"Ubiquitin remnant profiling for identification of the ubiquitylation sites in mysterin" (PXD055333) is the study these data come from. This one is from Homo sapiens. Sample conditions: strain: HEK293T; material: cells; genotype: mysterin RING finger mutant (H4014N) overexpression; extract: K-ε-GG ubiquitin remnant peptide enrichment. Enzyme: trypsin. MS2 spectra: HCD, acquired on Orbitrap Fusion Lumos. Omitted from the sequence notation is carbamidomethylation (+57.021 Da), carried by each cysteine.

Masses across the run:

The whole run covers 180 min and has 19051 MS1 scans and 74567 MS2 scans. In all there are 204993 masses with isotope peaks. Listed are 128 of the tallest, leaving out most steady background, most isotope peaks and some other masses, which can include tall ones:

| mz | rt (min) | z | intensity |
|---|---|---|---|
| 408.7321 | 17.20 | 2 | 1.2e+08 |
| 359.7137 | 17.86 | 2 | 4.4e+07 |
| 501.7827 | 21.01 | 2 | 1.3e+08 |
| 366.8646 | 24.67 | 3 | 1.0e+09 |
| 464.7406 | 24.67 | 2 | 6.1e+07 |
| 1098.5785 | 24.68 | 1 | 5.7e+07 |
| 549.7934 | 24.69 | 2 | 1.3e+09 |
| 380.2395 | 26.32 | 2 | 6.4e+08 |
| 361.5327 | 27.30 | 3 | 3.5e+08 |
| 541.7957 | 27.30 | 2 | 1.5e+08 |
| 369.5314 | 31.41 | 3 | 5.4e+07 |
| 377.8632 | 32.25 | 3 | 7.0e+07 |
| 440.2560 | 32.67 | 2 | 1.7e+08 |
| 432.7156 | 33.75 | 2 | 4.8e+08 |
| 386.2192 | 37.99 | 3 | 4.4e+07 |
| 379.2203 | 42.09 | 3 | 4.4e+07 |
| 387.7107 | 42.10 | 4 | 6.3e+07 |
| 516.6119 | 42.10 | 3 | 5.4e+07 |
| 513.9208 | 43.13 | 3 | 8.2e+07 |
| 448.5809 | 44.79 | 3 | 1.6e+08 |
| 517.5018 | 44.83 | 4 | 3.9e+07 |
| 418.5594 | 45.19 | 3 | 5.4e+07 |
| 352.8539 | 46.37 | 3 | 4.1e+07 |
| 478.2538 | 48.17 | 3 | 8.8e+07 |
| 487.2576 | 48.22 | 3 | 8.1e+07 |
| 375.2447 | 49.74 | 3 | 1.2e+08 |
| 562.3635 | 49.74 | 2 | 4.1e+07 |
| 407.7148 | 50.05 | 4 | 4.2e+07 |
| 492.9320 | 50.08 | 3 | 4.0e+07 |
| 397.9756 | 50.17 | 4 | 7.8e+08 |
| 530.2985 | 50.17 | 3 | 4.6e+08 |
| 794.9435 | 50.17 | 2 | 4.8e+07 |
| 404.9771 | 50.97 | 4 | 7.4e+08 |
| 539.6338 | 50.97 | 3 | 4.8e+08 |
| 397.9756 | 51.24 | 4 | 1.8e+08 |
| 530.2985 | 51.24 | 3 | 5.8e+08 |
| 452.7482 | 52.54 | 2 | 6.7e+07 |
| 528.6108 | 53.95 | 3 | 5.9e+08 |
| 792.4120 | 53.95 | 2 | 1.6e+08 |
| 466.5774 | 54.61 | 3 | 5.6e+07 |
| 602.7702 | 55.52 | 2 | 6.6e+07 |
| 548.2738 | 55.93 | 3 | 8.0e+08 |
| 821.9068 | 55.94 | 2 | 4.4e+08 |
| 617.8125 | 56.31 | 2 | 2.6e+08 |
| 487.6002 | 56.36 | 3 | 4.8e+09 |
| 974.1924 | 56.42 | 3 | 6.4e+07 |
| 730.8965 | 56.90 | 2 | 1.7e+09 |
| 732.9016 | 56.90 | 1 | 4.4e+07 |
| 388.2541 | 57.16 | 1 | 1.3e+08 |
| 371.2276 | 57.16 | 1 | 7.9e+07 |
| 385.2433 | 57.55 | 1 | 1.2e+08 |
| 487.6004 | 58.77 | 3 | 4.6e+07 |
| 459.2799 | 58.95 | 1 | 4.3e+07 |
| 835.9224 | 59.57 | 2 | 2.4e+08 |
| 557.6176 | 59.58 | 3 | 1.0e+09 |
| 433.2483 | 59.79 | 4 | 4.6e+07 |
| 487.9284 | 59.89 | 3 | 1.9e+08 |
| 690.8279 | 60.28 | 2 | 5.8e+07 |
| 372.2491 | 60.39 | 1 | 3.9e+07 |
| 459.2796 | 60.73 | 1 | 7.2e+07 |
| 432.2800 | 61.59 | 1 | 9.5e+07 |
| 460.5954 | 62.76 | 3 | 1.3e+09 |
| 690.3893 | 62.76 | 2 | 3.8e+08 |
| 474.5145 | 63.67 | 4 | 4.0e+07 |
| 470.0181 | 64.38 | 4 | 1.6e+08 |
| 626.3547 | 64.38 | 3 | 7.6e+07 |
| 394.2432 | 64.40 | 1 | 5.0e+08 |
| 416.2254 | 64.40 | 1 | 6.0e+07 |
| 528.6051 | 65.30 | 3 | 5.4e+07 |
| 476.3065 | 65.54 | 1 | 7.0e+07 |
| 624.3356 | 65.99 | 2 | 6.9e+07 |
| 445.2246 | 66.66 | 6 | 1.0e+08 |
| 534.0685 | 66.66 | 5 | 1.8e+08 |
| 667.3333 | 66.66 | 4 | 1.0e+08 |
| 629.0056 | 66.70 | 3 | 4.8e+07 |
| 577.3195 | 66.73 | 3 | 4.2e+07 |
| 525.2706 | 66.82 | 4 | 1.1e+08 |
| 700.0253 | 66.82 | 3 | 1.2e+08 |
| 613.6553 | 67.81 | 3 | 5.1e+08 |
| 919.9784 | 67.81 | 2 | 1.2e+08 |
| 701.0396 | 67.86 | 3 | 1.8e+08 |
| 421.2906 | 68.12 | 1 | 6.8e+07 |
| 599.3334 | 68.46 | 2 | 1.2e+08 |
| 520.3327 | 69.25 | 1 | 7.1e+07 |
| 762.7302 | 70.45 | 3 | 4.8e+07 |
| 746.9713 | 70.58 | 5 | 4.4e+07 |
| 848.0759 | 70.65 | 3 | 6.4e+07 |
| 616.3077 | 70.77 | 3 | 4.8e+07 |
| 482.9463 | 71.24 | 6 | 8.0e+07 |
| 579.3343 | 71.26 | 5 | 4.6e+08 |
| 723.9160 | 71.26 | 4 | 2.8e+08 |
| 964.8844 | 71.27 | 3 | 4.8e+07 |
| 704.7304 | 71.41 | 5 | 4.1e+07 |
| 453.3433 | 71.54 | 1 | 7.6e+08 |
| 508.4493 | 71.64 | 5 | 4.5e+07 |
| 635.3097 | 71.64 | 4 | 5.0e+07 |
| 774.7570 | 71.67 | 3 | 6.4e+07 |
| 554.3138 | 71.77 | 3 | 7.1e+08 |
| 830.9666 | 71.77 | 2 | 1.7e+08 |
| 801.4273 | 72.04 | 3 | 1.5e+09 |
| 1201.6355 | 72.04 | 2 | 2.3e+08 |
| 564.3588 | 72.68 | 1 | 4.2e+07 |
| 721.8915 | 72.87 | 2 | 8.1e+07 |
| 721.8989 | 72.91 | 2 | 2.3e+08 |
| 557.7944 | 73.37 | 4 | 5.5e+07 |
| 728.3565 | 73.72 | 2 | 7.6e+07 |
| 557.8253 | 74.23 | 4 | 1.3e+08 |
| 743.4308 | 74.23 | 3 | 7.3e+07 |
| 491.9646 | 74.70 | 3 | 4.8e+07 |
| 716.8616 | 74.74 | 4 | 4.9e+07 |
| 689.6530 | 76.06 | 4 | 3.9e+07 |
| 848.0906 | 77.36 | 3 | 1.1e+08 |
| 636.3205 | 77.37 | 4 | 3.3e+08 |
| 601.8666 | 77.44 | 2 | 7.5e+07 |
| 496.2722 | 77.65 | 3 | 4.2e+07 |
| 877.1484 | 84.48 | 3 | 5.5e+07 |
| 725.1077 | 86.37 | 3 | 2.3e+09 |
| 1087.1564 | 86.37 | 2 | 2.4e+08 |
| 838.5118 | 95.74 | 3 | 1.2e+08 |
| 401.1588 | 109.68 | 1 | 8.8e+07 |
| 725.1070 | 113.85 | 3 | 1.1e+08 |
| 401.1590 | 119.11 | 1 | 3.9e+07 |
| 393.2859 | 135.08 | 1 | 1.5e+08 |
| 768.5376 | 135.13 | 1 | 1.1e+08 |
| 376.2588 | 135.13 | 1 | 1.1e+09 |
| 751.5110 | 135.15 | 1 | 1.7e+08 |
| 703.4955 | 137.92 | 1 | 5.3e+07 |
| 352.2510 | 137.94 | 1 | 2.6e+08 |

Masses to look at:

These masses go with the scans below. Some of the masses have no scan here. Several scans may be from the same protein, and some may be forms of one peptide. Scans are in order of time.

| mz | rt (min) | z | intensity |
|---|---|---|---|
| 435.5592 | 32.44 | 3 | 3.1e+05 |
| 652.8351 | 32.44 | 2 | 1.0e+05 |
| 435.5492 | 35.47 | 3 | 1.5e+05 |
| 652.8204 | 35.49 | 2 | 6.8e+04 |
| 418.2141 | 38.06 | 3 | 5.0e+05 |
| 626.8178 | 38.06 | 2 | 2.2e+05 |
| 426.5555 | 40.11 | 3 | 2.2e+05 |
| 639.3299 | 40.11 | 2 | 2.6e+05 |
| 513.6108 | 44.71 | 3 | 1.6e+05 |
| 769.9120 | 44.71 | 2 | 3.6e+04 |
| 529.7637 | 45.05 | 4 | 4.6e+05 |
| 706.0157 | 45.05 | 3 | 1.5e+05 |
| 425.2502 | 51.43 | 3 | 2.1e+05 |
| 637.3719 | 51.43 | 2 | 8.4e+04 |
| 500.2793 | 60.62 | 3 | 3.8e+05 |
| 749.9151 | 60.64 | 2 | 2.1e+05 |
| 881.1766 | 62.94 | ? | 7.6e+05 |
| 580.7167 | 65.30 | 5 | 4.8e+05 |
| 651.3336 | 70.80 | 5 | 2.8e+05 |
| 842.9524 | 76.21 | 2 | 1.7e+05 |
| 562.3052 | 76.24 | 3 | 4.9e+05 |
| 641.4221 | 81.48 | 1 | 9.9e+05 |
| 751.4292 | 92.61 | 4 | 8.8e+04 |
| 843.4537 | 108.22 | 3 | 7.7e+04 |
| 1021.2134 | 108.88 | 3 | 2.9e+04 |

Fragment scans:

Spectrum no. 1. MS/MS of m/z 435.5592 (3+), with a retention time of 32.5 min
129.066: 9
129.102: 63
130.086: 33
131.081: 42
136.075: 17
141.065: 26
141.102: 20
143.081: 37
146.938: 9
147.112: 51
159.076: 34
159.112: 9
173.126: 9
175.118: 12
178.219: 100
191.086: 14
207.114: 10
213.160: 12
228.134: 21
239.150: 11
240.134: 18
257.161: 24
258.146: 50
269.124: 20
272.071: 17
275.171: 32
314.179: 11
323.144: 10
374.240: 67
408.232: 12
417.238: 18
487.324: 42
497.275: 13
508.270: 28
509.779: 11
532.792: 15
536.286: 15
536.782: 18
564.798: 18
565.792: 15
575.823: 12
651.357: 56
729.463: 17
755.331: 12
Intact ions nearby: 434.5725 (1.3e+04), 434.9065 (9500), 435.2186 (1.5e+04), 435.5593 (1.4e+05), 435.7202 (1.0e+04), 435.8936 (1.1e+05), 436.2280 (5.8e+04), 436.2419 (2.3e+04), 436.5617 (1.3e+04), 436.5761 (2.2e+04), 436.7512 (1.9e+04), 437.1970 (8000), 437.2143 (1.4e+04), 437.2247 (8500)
Fragment assignments: y1 +K at 147.112, y2 +Q at 275.171, y3 +V at 374.240, y4 +I at 487.324, y5 +K(gg) at 729.463, b2 +GT at 159.076, y1-18 at 129.102, y1-17 at 130.086, y2-18 at 257.161, y2-17 at 258.146, y8-18^2 at 564.798, b2-18 at 141.065, b3-18 at 269.124, a2 at 131.081, int. IV at 213.160, int. VQ at 228.134
Peptide: GTQCEK(gg)IVQK (0.99)
Source protein: Adenylate kinase isoenzyme 1 (AK1, P00568)

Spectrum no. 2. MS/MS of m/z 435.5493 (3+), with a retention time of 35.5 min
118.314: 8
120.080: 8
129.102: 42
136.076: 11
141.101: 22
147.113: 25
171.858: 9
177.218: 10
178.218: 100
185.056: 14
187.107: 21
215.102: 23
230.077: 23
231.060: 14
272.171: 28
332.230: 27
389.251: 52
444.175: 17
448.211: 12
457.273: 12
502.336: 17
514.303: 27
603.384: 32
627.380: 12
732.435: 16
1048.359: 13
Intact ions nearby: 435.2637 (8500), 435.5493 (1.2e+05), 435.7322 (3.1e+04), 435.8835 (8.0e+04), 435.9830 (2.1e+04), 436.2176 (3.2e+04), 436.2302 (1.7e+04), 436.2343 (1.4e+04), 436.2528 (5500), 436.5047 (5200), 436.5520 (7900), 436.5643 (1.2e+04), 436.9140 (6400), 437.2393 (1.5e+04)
Fragment assignments: y1 +K at 147.113, y2 +K(gg) at 389.251, y3 +I at 502.336, y4 +T at 603.384, y5 +E at 732.435, b2 +VD at 215.102, b4 +DN at 444.175, y1-18 at 129.102, a2 at 187.107
Peptide: VDDNEETIK(gg)K (0.99)
Source protein: Adenylate kinase isoenzyme 1 (AK1, P00568)

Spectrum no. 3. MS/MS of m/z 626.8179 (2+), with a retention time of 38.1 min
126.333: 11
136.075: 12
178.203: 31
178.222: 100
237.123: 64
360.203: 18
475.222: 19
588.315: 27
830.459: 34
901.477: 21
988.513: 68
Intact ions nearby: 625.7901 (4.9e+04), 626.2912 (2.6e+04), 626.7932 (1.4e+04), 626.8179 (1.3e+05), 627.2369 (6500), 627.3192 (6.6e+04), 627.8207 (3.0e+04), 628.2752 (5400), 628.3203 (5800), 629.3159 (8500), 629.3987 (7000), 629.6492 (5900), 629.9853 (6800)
Fragment assignments: y3 +NAR at 360.203, y4 +D at 475.222, y5 +L at 588.315, y6 +K(gg) at 830.459, y7 +A at 901.477, y8 +S at 988.513, a2 at 237.123, immonium Y at 136.075
Peptide: TYSAK(gg)LDNAR (0.99)
Source protein: Prelamin-A/C (LMNA, P02545)

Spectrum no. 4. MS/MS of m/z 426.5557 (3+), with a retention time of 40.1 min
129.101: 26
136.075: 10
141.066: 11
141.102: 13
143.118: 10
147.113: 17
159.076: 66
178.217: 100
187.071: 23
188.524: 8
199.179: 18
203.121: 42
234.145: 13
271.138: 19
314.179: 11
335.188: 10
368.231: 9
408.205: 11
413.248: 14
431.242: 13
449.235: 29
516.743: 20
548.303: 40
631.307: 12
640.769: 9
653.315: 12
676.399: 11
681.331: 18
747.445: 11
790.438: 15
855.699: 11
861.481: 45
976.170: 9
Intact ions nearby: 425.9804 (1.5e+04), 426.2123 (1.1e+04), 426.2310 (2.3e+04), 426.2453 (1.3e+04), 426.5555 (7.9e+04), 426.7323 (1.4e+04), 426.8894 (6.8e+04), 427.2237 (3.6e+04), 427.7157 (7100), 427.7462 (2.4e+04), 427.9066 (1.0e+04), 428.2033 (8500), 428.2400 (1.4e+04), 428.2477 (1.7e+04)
Fragment assignments: y1 +K at 147.113, y2 +S at 234.145, y3 +T at 335.188, y4 +N at 449.235, y5 +V at 548.303, y6 +K(gg) at 790.438, y7 +A at 861.481, y7^2 at 431.242, b2 +DA at 187.071, y1-18 at 129.101, a2 at 159.076, int. VAK(gg) at 413.248
Peptide: DAMVAK(gg)VNTSK (0.99)
Source protein: Adenylate kinase isoenzyme 1 (AK1, P00568)

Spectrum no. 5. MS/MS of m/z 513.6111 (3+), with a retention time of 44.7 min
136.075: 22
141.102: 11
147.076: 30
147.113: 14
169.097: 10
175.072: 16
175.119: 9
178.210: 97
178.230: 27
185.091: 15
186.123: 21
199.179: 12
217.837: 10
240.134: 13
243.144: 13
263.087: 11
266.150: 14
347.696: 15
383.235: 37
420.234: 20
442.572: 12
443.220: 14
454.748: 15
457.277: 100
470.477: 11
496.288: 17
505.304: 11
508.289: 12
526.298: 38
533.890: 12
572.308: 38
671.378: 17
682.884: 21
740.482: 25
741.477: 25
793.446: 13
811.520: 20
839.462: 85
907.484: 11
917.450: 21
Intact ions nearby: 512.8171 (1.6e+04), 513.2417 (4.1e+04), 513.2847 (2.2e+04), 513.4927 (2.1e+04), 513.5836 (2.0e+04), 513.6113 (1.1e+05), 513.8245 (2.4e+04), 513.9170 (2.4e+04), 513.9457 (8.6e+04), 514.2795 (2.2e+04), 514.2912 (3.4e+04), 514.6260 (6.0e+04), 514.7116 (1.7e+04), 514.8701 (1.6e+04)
Fragment assignments: y1 +K at 147.113, y5 at 457.277, y6 +D at 572.308, y7 +V at 671.378, y9 +PA at 839.462, y9^2 at 420.234, y13^2 at 682.884, b2 +SS at 175.072, a2 at 147.076, int. PAA at 240.134, int. PSVK(gg) at 526.298
Peptide: SSPSVK(gg)PAVDPAAAK (0.90)
Source protein: Anamorsin (CIAPIN1, Q6FI81)

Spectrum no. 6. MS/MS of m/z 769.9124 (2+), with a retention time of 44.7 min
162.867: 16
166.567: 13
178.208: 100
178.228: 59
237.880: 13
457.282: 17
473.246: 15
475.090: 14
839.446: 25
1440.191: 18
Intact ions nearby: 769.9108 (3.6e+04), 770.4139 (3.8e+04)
Fragment assignments: y5 at 457.282, y9 at 839.446
Peptide: SSPSVK(gg)PAVDPAAAK (0.55); or SSPSVKPAVDPAAAK(gg) (0.05)
These differ only in where the modification sits.
Source protein: Anamorsin (CIAPIN1, Q6FI81), if the peptide is right

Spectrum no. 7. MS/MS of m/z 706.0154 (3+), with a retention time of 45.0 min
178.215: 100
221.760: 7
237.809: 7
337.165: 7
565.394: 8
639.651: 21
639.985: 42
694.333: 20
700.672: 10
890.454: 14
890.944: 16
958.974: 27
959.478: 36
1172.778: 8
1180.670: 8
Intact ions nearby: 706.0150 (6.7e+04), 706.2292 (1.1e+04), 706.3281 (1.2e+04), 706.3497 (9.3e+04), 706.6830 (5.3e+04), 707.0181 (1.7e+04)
Fragment assignments: y13^2 at 890.454, y14^2 +H at 958.974, y14^3 at 639.651, b3 +AQH at 337.165, y14^3 iso1 at 639.985, y14^2 iso1 at 959.478
Peptide: AQHEDQVEQYK(gg)KELEK (0.30); or AQHEDQVEQYKK(gg)ELEK (0.25); or AQHEDQVEQYKKELEK(gg) (0.05)
These differ only in where the modification sits.
Source protein: Prelamin-A/C (LMNA, P02545), if the peptide is right

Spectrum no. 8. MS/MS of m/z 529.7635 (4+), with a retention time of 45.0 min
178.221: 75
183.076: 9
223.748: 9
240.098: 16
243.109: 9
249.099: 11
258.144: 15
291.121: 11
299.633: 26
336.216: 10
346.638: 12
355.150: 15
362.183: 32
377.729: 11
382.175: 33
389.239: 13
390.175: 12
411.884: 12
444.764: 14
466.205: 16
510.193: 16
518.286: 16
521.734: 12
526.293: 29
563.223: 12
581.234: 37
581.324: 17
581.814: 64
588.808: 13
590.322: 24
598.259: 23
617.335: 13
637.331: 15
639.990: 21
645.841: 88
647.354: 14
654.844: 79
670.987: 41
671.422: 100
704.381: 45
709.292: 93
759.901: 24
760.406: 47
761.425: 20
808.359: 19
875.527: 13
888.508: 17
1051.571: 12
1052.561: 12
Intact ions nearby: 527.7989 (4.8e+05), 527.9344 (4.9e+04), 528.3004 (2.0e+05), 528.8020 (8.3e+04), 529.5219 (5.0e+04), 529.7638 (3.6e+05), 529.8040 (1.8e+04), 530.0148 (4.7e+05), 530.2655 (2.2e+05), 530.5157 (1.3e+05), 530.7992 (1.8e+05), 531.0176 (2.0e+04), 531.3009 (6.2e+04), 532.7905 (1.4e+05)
Fragment assignments: y3 +LEK at 389.239, y4 +E at 518.286, y6 +K(gg)K at 888.508, y6^2 at 444.764, y7 +Y at 1051.571, y7^2 at 526.293, y8^2 +Q at 590.322, y9^2 +E at 654.844, y10^2 +V at 704.381, b4 at 466.205, b5 +D at 581.234, b5^2 at 291.121, b6 +Q at 709.292, b6^2 at 355.150, b7 +V at 808.359, y2-18 at 258.144, y8-18^2 at 581.324, y8-17^2 at 581.814, y9-18^2 at 645.841, y11-17^2 at 759.901, b2-17 at 183.076, b5-18 at 563.223, b6-17^2 at 346.638, int. QHED at 510.193
Peptide: AQHEDQVEQYK(gg)KELEK (0.60); or AQHEDQVEQYKK(gg)ELEK (0.40)
These differ only in where the modification sits.
Source protein: Prelamin-A/C (LMNA, P02545)

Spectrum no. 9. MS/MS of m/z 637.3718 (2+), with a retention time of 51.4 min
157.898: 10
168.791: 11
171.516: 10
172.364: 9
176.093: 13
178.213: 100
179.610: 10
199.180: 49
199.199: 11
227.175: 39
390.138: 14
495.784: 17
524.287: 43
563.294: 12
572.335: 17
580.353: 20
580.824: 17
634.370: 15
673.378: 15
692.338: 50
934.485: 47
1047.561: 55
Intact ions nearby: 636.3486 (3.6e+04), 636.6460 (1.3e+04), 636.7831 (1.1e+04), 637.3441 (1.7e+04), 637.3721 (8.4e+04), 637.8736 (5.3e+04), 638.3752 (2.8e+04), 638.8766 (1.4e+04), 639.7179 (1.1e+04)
Fragment assignments: y5 at 563.294, y6 +E at 692.338, y7 +K(gg) at 934.485, y8 +L at 1047.561, y8^2 at 524.287, y9^2 +L at 580.824, b2 +LL at 227.175, a2 at 199.180
Peptide: LLLK(gg)EDSTLK (0.99)
Source protein: UPF0538 protein C2orf76 (C2orf76, Q3KRA6)

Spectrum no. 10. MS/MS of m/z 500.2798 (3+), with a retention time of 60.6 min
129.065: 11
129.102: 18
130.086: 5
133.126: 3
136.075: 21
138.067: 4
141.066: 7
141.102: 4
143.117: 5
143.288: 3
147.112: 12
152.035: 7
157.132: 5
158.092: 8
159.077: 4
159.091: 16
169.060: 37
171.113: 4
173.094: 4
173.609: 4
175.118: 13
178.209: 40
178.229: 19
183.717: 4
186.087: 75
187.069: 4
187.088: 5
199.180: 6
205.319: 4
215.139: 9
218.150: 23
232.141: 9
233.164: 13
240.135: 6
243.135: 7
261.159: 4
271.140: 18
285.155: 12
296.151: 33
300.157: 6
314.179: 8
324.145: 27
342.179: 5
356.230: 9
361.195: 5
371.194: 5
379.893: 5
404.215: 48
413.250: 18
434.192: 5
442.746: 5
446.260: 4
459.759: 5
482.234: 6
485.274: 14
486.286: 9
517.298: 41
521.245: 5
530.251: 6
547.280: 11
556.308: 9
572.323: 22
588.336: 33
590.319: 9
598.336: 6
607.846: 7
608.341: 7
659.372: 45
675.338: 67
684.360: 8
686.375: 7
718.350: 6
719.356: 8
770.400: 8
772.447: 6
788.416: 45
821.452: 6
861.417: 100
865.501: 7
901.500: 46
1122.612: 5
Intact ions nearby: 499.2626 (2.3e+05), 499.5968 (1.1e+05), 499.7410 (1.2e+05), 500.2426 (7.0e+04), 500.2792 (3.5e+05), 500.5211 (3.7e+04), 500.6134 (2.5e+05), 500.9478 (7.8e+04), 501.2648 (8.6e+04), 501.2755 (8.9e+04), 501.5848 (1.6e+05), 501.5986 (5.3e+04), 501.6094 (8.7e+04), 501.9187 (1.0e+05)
Fragment assignments: y1 +K at 147.112, y2 +A at 218.150, y4 +GE at 404.215, y5 +L at 517.298, y6 +A at 588.336, y7 +A at 659.372, y8 +E at 788.416, y9 +L at 901.500, y10^2 +K(gg) at 572.323, y11^2 +A at 607.846, b2 +GQ at 186.087, b3 +V at 285.155, b5 +AK(gg) at 598.336, y1-18 at 129.102, y1-17 at 130.086, y8-18 at 770.400, y9-17^2 at 442.746, b2-17 at 169.060, a2 at 158.092, int. VA-28 at 143.117, int. VA at 171.113, int. LE-28 at 215.139, int. LE at 243.135, int. LGE at 300.157, int. K(gg)L at 356.230, int. ALGE at 371.194, int. VAK(gg) at 413.250, int. K(gg)LE at 485.274, int. AK(gg)LE at 556.308, b2 iso1 at 187.088
Peptide: GQVAK(gg)LEAALGEAK (0.99)
Source protein: Prelamin-A/C (LMNA, P02545)

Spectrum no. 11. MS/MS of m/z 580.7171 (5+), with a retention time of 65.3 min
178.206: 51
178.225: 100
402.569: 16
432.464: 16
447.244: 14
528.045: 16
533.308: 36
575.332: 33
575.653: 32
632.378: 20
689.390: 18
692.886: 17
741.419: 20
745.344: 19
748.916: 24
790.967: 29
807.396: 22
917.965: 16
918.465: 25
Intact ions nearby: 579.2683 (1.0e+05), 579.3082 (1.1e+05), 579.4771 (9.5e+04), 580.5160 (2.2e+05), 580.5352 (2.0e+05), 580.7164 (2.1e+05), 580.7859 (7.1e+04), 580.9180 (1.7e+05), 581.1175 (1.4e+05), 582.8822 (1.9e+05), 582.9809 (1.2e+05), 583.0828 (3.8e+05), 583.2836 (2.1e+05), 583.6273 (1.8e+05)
Fragment assignments: y5 at 689.390, y7 +DN at 918.465, b12^2 at 692.886, b13^2 +P at 741.419, b14^2 +V at 790.967
Peptide: ILRPGGCLFLKEPVETAVDNNSK(gg)VK as its M+1 isotope (0.50); or ILRPGGCLFLKEPVETAVDNNSKVK(gg) as its M+1 isotope (0.10)
These differ only in where the modification sits.
Source protein: Anamorsin (CIAPIN1, Q6FI81), if the peptide is right

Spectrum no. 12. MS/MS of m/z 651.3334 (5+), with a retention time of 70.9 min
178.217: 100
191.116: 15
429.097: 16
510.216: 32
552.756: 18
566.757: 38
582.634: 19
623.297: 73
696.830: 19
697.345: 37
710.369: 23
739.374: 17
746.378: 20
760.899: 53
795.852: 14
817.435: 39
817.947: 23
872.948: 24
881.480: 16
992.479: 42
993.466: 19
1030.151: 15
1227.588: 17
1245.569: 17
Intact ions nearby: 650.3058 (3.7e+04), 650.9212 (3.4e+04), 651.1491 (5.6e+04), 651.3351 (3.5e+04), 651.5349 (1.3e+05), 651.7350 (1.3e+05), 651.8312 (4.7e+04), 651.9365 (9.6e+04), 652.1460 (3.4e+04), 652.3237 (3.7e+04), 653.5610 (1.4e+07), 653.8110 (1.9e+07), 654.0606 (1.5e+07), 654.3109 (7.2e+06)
Fragment assignments: y9 at 992.479, y12^2 +GK(gg)K at 710.369, y13^2 +T at 760.899, y14^2 +I at 817.435, y15^2 +Q at 881.480, b9^2 at 510.216, b10^2 +L at 566.757, b11 +L at 1245.569, b11^2 at 623.297, b12^2 +F at 696.830, b13^2 +V at 746.378, y15-17^2 at 872.948, b11-18 at 1227.588
Peptide: EHLGHESDNLLFVQITGK(gg)KPNFEVGSSR (0.60); or EHLGHESDNLLFVQITGKK(gg)PNFEVGSSR (0.30)
These differ only in where the modification sits.
Source protein: Anamorsin (CIAPIN1, Q6FI81)

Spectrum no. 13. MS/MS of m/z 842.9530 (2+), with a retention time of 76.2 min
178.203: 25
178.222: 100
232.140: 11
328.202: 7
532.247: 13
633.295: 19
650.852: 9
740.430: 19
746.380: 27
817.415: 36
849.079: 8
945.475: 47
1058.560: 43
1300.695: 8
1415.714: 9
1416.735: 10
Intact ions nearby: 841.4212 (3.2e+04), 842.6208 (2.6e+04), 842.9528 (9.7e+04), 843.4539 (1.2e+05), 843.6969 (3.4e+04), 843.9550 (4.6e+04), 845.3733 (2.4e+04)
Fragment assignments: y2 +GR at 232.140, y5 +GNE at 532.247, y6 +T at 633.295, y7 +L at 746.380, y8 +A at 817.415, y9 +Q at 945.475, y10 +L at 1058.560, y11 +K(gg) at 1300.695, y11^2 at 650.852, y12 +D at 1415.714, b6 at 740.430
Peptide: GLVDK(gg)LQALTGNEGR (0.99)
Source protein: Anamorsin (CIAPIN1, Q6FI81)

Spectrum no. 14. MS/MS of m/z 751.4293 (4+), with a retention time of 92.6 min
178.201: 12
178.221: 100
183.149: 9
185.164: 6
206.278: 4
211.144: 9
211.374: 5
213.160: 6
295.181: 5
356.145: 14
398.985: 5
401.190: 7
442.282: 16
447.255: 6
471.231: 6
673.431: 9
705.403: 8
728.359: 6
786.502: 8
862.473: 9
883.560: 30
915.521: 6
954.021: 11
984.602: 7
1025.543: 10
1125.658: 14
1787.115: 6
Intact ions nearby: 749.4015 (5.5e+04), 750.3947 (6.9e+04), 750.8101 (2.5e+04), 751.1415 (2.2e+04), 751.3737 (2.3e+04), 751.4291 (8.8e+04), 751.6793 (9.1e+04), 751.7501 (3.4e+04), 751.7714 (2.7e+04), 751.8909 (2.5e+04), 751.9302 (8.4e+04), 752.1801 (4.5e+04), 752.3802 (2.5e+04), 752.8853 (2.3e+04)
Fragment assignments: y4 at 447.255, y6 +IL at 673.431, y7 +L at 786.502, y8 +P at 883.560, y8^2 at 442.282, y9 +T at 984.602, b2 +VL at 213.160, b8 at 862.473, b9 +Y at 1025.543, a2 at 185.164, int. PEE at 356.145
Peptide: VLVAQHDVYK(gg)GLLPEELTPLILATQK (0.90)
Source protein: Electron transfer flavoprotein subunit alpha, mitochondrial (ETFA, P13804)

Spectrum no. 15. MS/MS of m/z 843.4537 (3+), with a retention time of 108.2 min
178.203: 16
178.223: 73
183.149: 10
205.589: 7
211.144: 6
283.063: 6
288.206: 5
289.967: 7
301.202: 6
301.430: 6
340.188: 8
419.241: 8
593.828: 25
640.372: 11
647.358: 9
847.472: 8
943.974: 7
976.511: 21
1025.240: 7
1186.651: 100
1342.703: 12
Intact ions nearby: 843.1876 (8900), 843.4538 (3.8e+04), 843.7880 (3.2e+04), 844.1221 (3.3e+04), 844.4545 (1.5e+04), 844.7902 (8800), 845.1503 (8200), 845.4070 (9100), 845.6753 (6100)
Fragment assignments: y2 +LR at 288.206, y3 +M at 419.241, y5 +LD at 647.358, y7 +TV at 847.472, y8 +E at 976.511, y10 +PL at 1186.651, y10^2 at 593.828, b11 at 1342.703, int. PL-28 at 183.149, int. PL at 211.144, int. PLE at 340.188
Peptide: LSEIMEK(gg)GQLVPLETVLDMLR (0.90)
Source protein: Adenylate kinase isoenzyme 1 (AK1, P00568)

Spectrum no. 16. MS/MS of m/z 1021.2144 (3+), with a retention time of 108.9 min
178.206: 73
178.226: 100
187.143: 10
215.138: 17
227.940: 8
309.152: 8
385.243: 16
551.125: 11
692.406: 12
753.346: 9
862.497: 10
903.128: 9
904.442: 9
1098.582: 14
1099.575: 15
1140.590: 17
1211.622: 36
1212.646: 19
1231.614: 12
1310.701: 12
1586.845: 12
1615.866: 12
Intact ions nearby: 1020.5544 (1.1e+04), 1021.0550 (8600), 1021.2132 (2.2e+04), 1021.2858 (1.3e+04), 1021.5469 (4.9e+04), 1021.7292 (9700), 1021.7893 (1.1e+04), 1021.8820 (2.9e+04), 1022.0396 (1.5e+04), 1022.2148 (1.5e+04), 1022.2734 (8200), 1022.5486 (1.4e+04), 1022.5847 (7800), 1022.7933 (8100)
Fragment assignments: y6 at 692.406, y8 +GI at 862.497, y10 +DY at 1140.590, y11 +A at 1211.622, y12 +V at 1310.701, b2 +TI at 215.138, b4 +VA at 385.243, a2 at 187.143
Peptide: TIVAINK(gg)DPEAPIFQVADYGIVADLFK (0.90)
Source protein: Electron transfer flavoprotein subunit alpha, mitochondrial (ETFA, P13804)

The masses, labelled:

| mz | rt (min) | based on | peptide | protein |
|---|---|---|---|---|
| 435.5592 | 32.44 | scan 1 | GTQCEK(gg)IVQK | AK1 |
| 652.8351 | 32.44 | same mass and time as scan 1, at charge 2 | GTQCEK(gg)IVQK | AK1 |
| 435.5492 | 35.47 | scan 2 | VDDNEETIK(gg)K | AK1 |
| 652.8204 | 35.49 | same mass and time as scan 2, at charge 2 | VDDNEETIK(gg)K | AK1 |
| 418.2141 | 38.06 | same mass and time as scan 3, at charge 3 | TYSAK(gg)LDNAR | LMNA |
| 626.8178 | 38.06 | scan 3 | TYSAK(gg)LDNAR | LMNA |
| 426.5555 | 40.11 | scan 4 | DAMVAK(gg)VNTSK | AK1 |
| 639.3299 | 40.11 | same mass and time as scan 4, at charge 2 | DAMVAK(gg)VNTSK | AK1 |
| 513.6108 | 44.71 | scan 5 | SSPSVK(gg)PAVDPAAAK | CIAPIN1 |
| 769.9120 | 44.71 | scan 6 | SSPSVK(gg)PAVDPAAAK (uncertain) | CIAPIN1, if the peptide is right |
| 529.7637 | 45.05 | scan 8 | AQHEDQVEQYK(gg)KELEK (site uncertain) | LMNA |
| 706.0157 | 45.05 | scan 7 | AQHEDQVEQYK(gg)KELEK (only a guess) | LMNA, if the peptide is right |
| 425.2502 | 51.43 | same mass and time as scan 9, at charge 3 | LLLK(gg)EDSTLK | C2orf76 |
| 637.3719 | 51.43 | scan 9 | LLLK(gg)EDSTLK | C2orf76 |
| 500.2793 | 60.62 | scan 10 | GQVAK(gg)LEAALGEAK | LMNA |
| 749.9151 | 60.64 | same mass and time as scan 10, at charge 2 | GQVAK(gg)LEAALGEAK | LMNA |
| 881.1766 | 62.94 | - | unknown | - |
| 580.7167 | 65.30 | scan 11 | ILRPGGCLFLKEPVETAVDNNSK(gg)VK as its M+1 isotope (only a guess) | CIAPIN1, if the peptide is right |
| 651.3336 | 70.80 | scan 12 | EHLGHESDNLLFVQITGK(gg)KPNFEVGSSR (site uncertain) | CIAPIN1 |
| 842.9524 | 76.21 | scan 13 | GLVDK(gg)LQALTGNEGR | CIAPIN1 |
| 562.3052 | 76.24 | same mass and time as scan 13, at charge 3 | GLVDK(gg)LQALTGNEGR | CIAPIN1 |
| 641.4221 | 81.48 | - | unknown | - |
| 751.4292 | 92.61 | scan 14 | VLVAQHDVYK(gg)GLLPEELTPLILATQK | ETFA |
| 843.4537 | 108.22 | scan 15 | LSEIMEK(gg)GQLVPLETVLDMLR | AK1 |
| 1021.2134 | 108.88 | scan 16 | TIVAINK(gg)DPEAPIFQVADYGIVADLFK | ETFA |

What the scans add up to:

- Scans 1, 2, 4 and 15: 4 peptides of Adenylate kinase isoenzyme 1 (AK1, P00568). These scans cover residues 22-31, 57-88 and 139-148 of its 194 residues.
- Scans 3, 8 and 10: 3 peptides of Prelamin-A/C (LMNA, P02545). These scans cover residues 167-180 and 250-275 of its 664 residues. Scan 7 may belong here too.
- Scans 5, 12 and 13: 3 peptides of Anamorsin (CIAPIN1, Q6FI81). These scans cover residues 27-41, 145-172 and 182-196 of its 312 residues. Scans 6 and 11 may belong here too.
- Scans 14 and 16: 2 peptides of Electron transfer flavoprotein subunit alpha, mitochondrial (ETFA, P13804). These scans cover residues 76-101 and 295-321 of its 333 residues.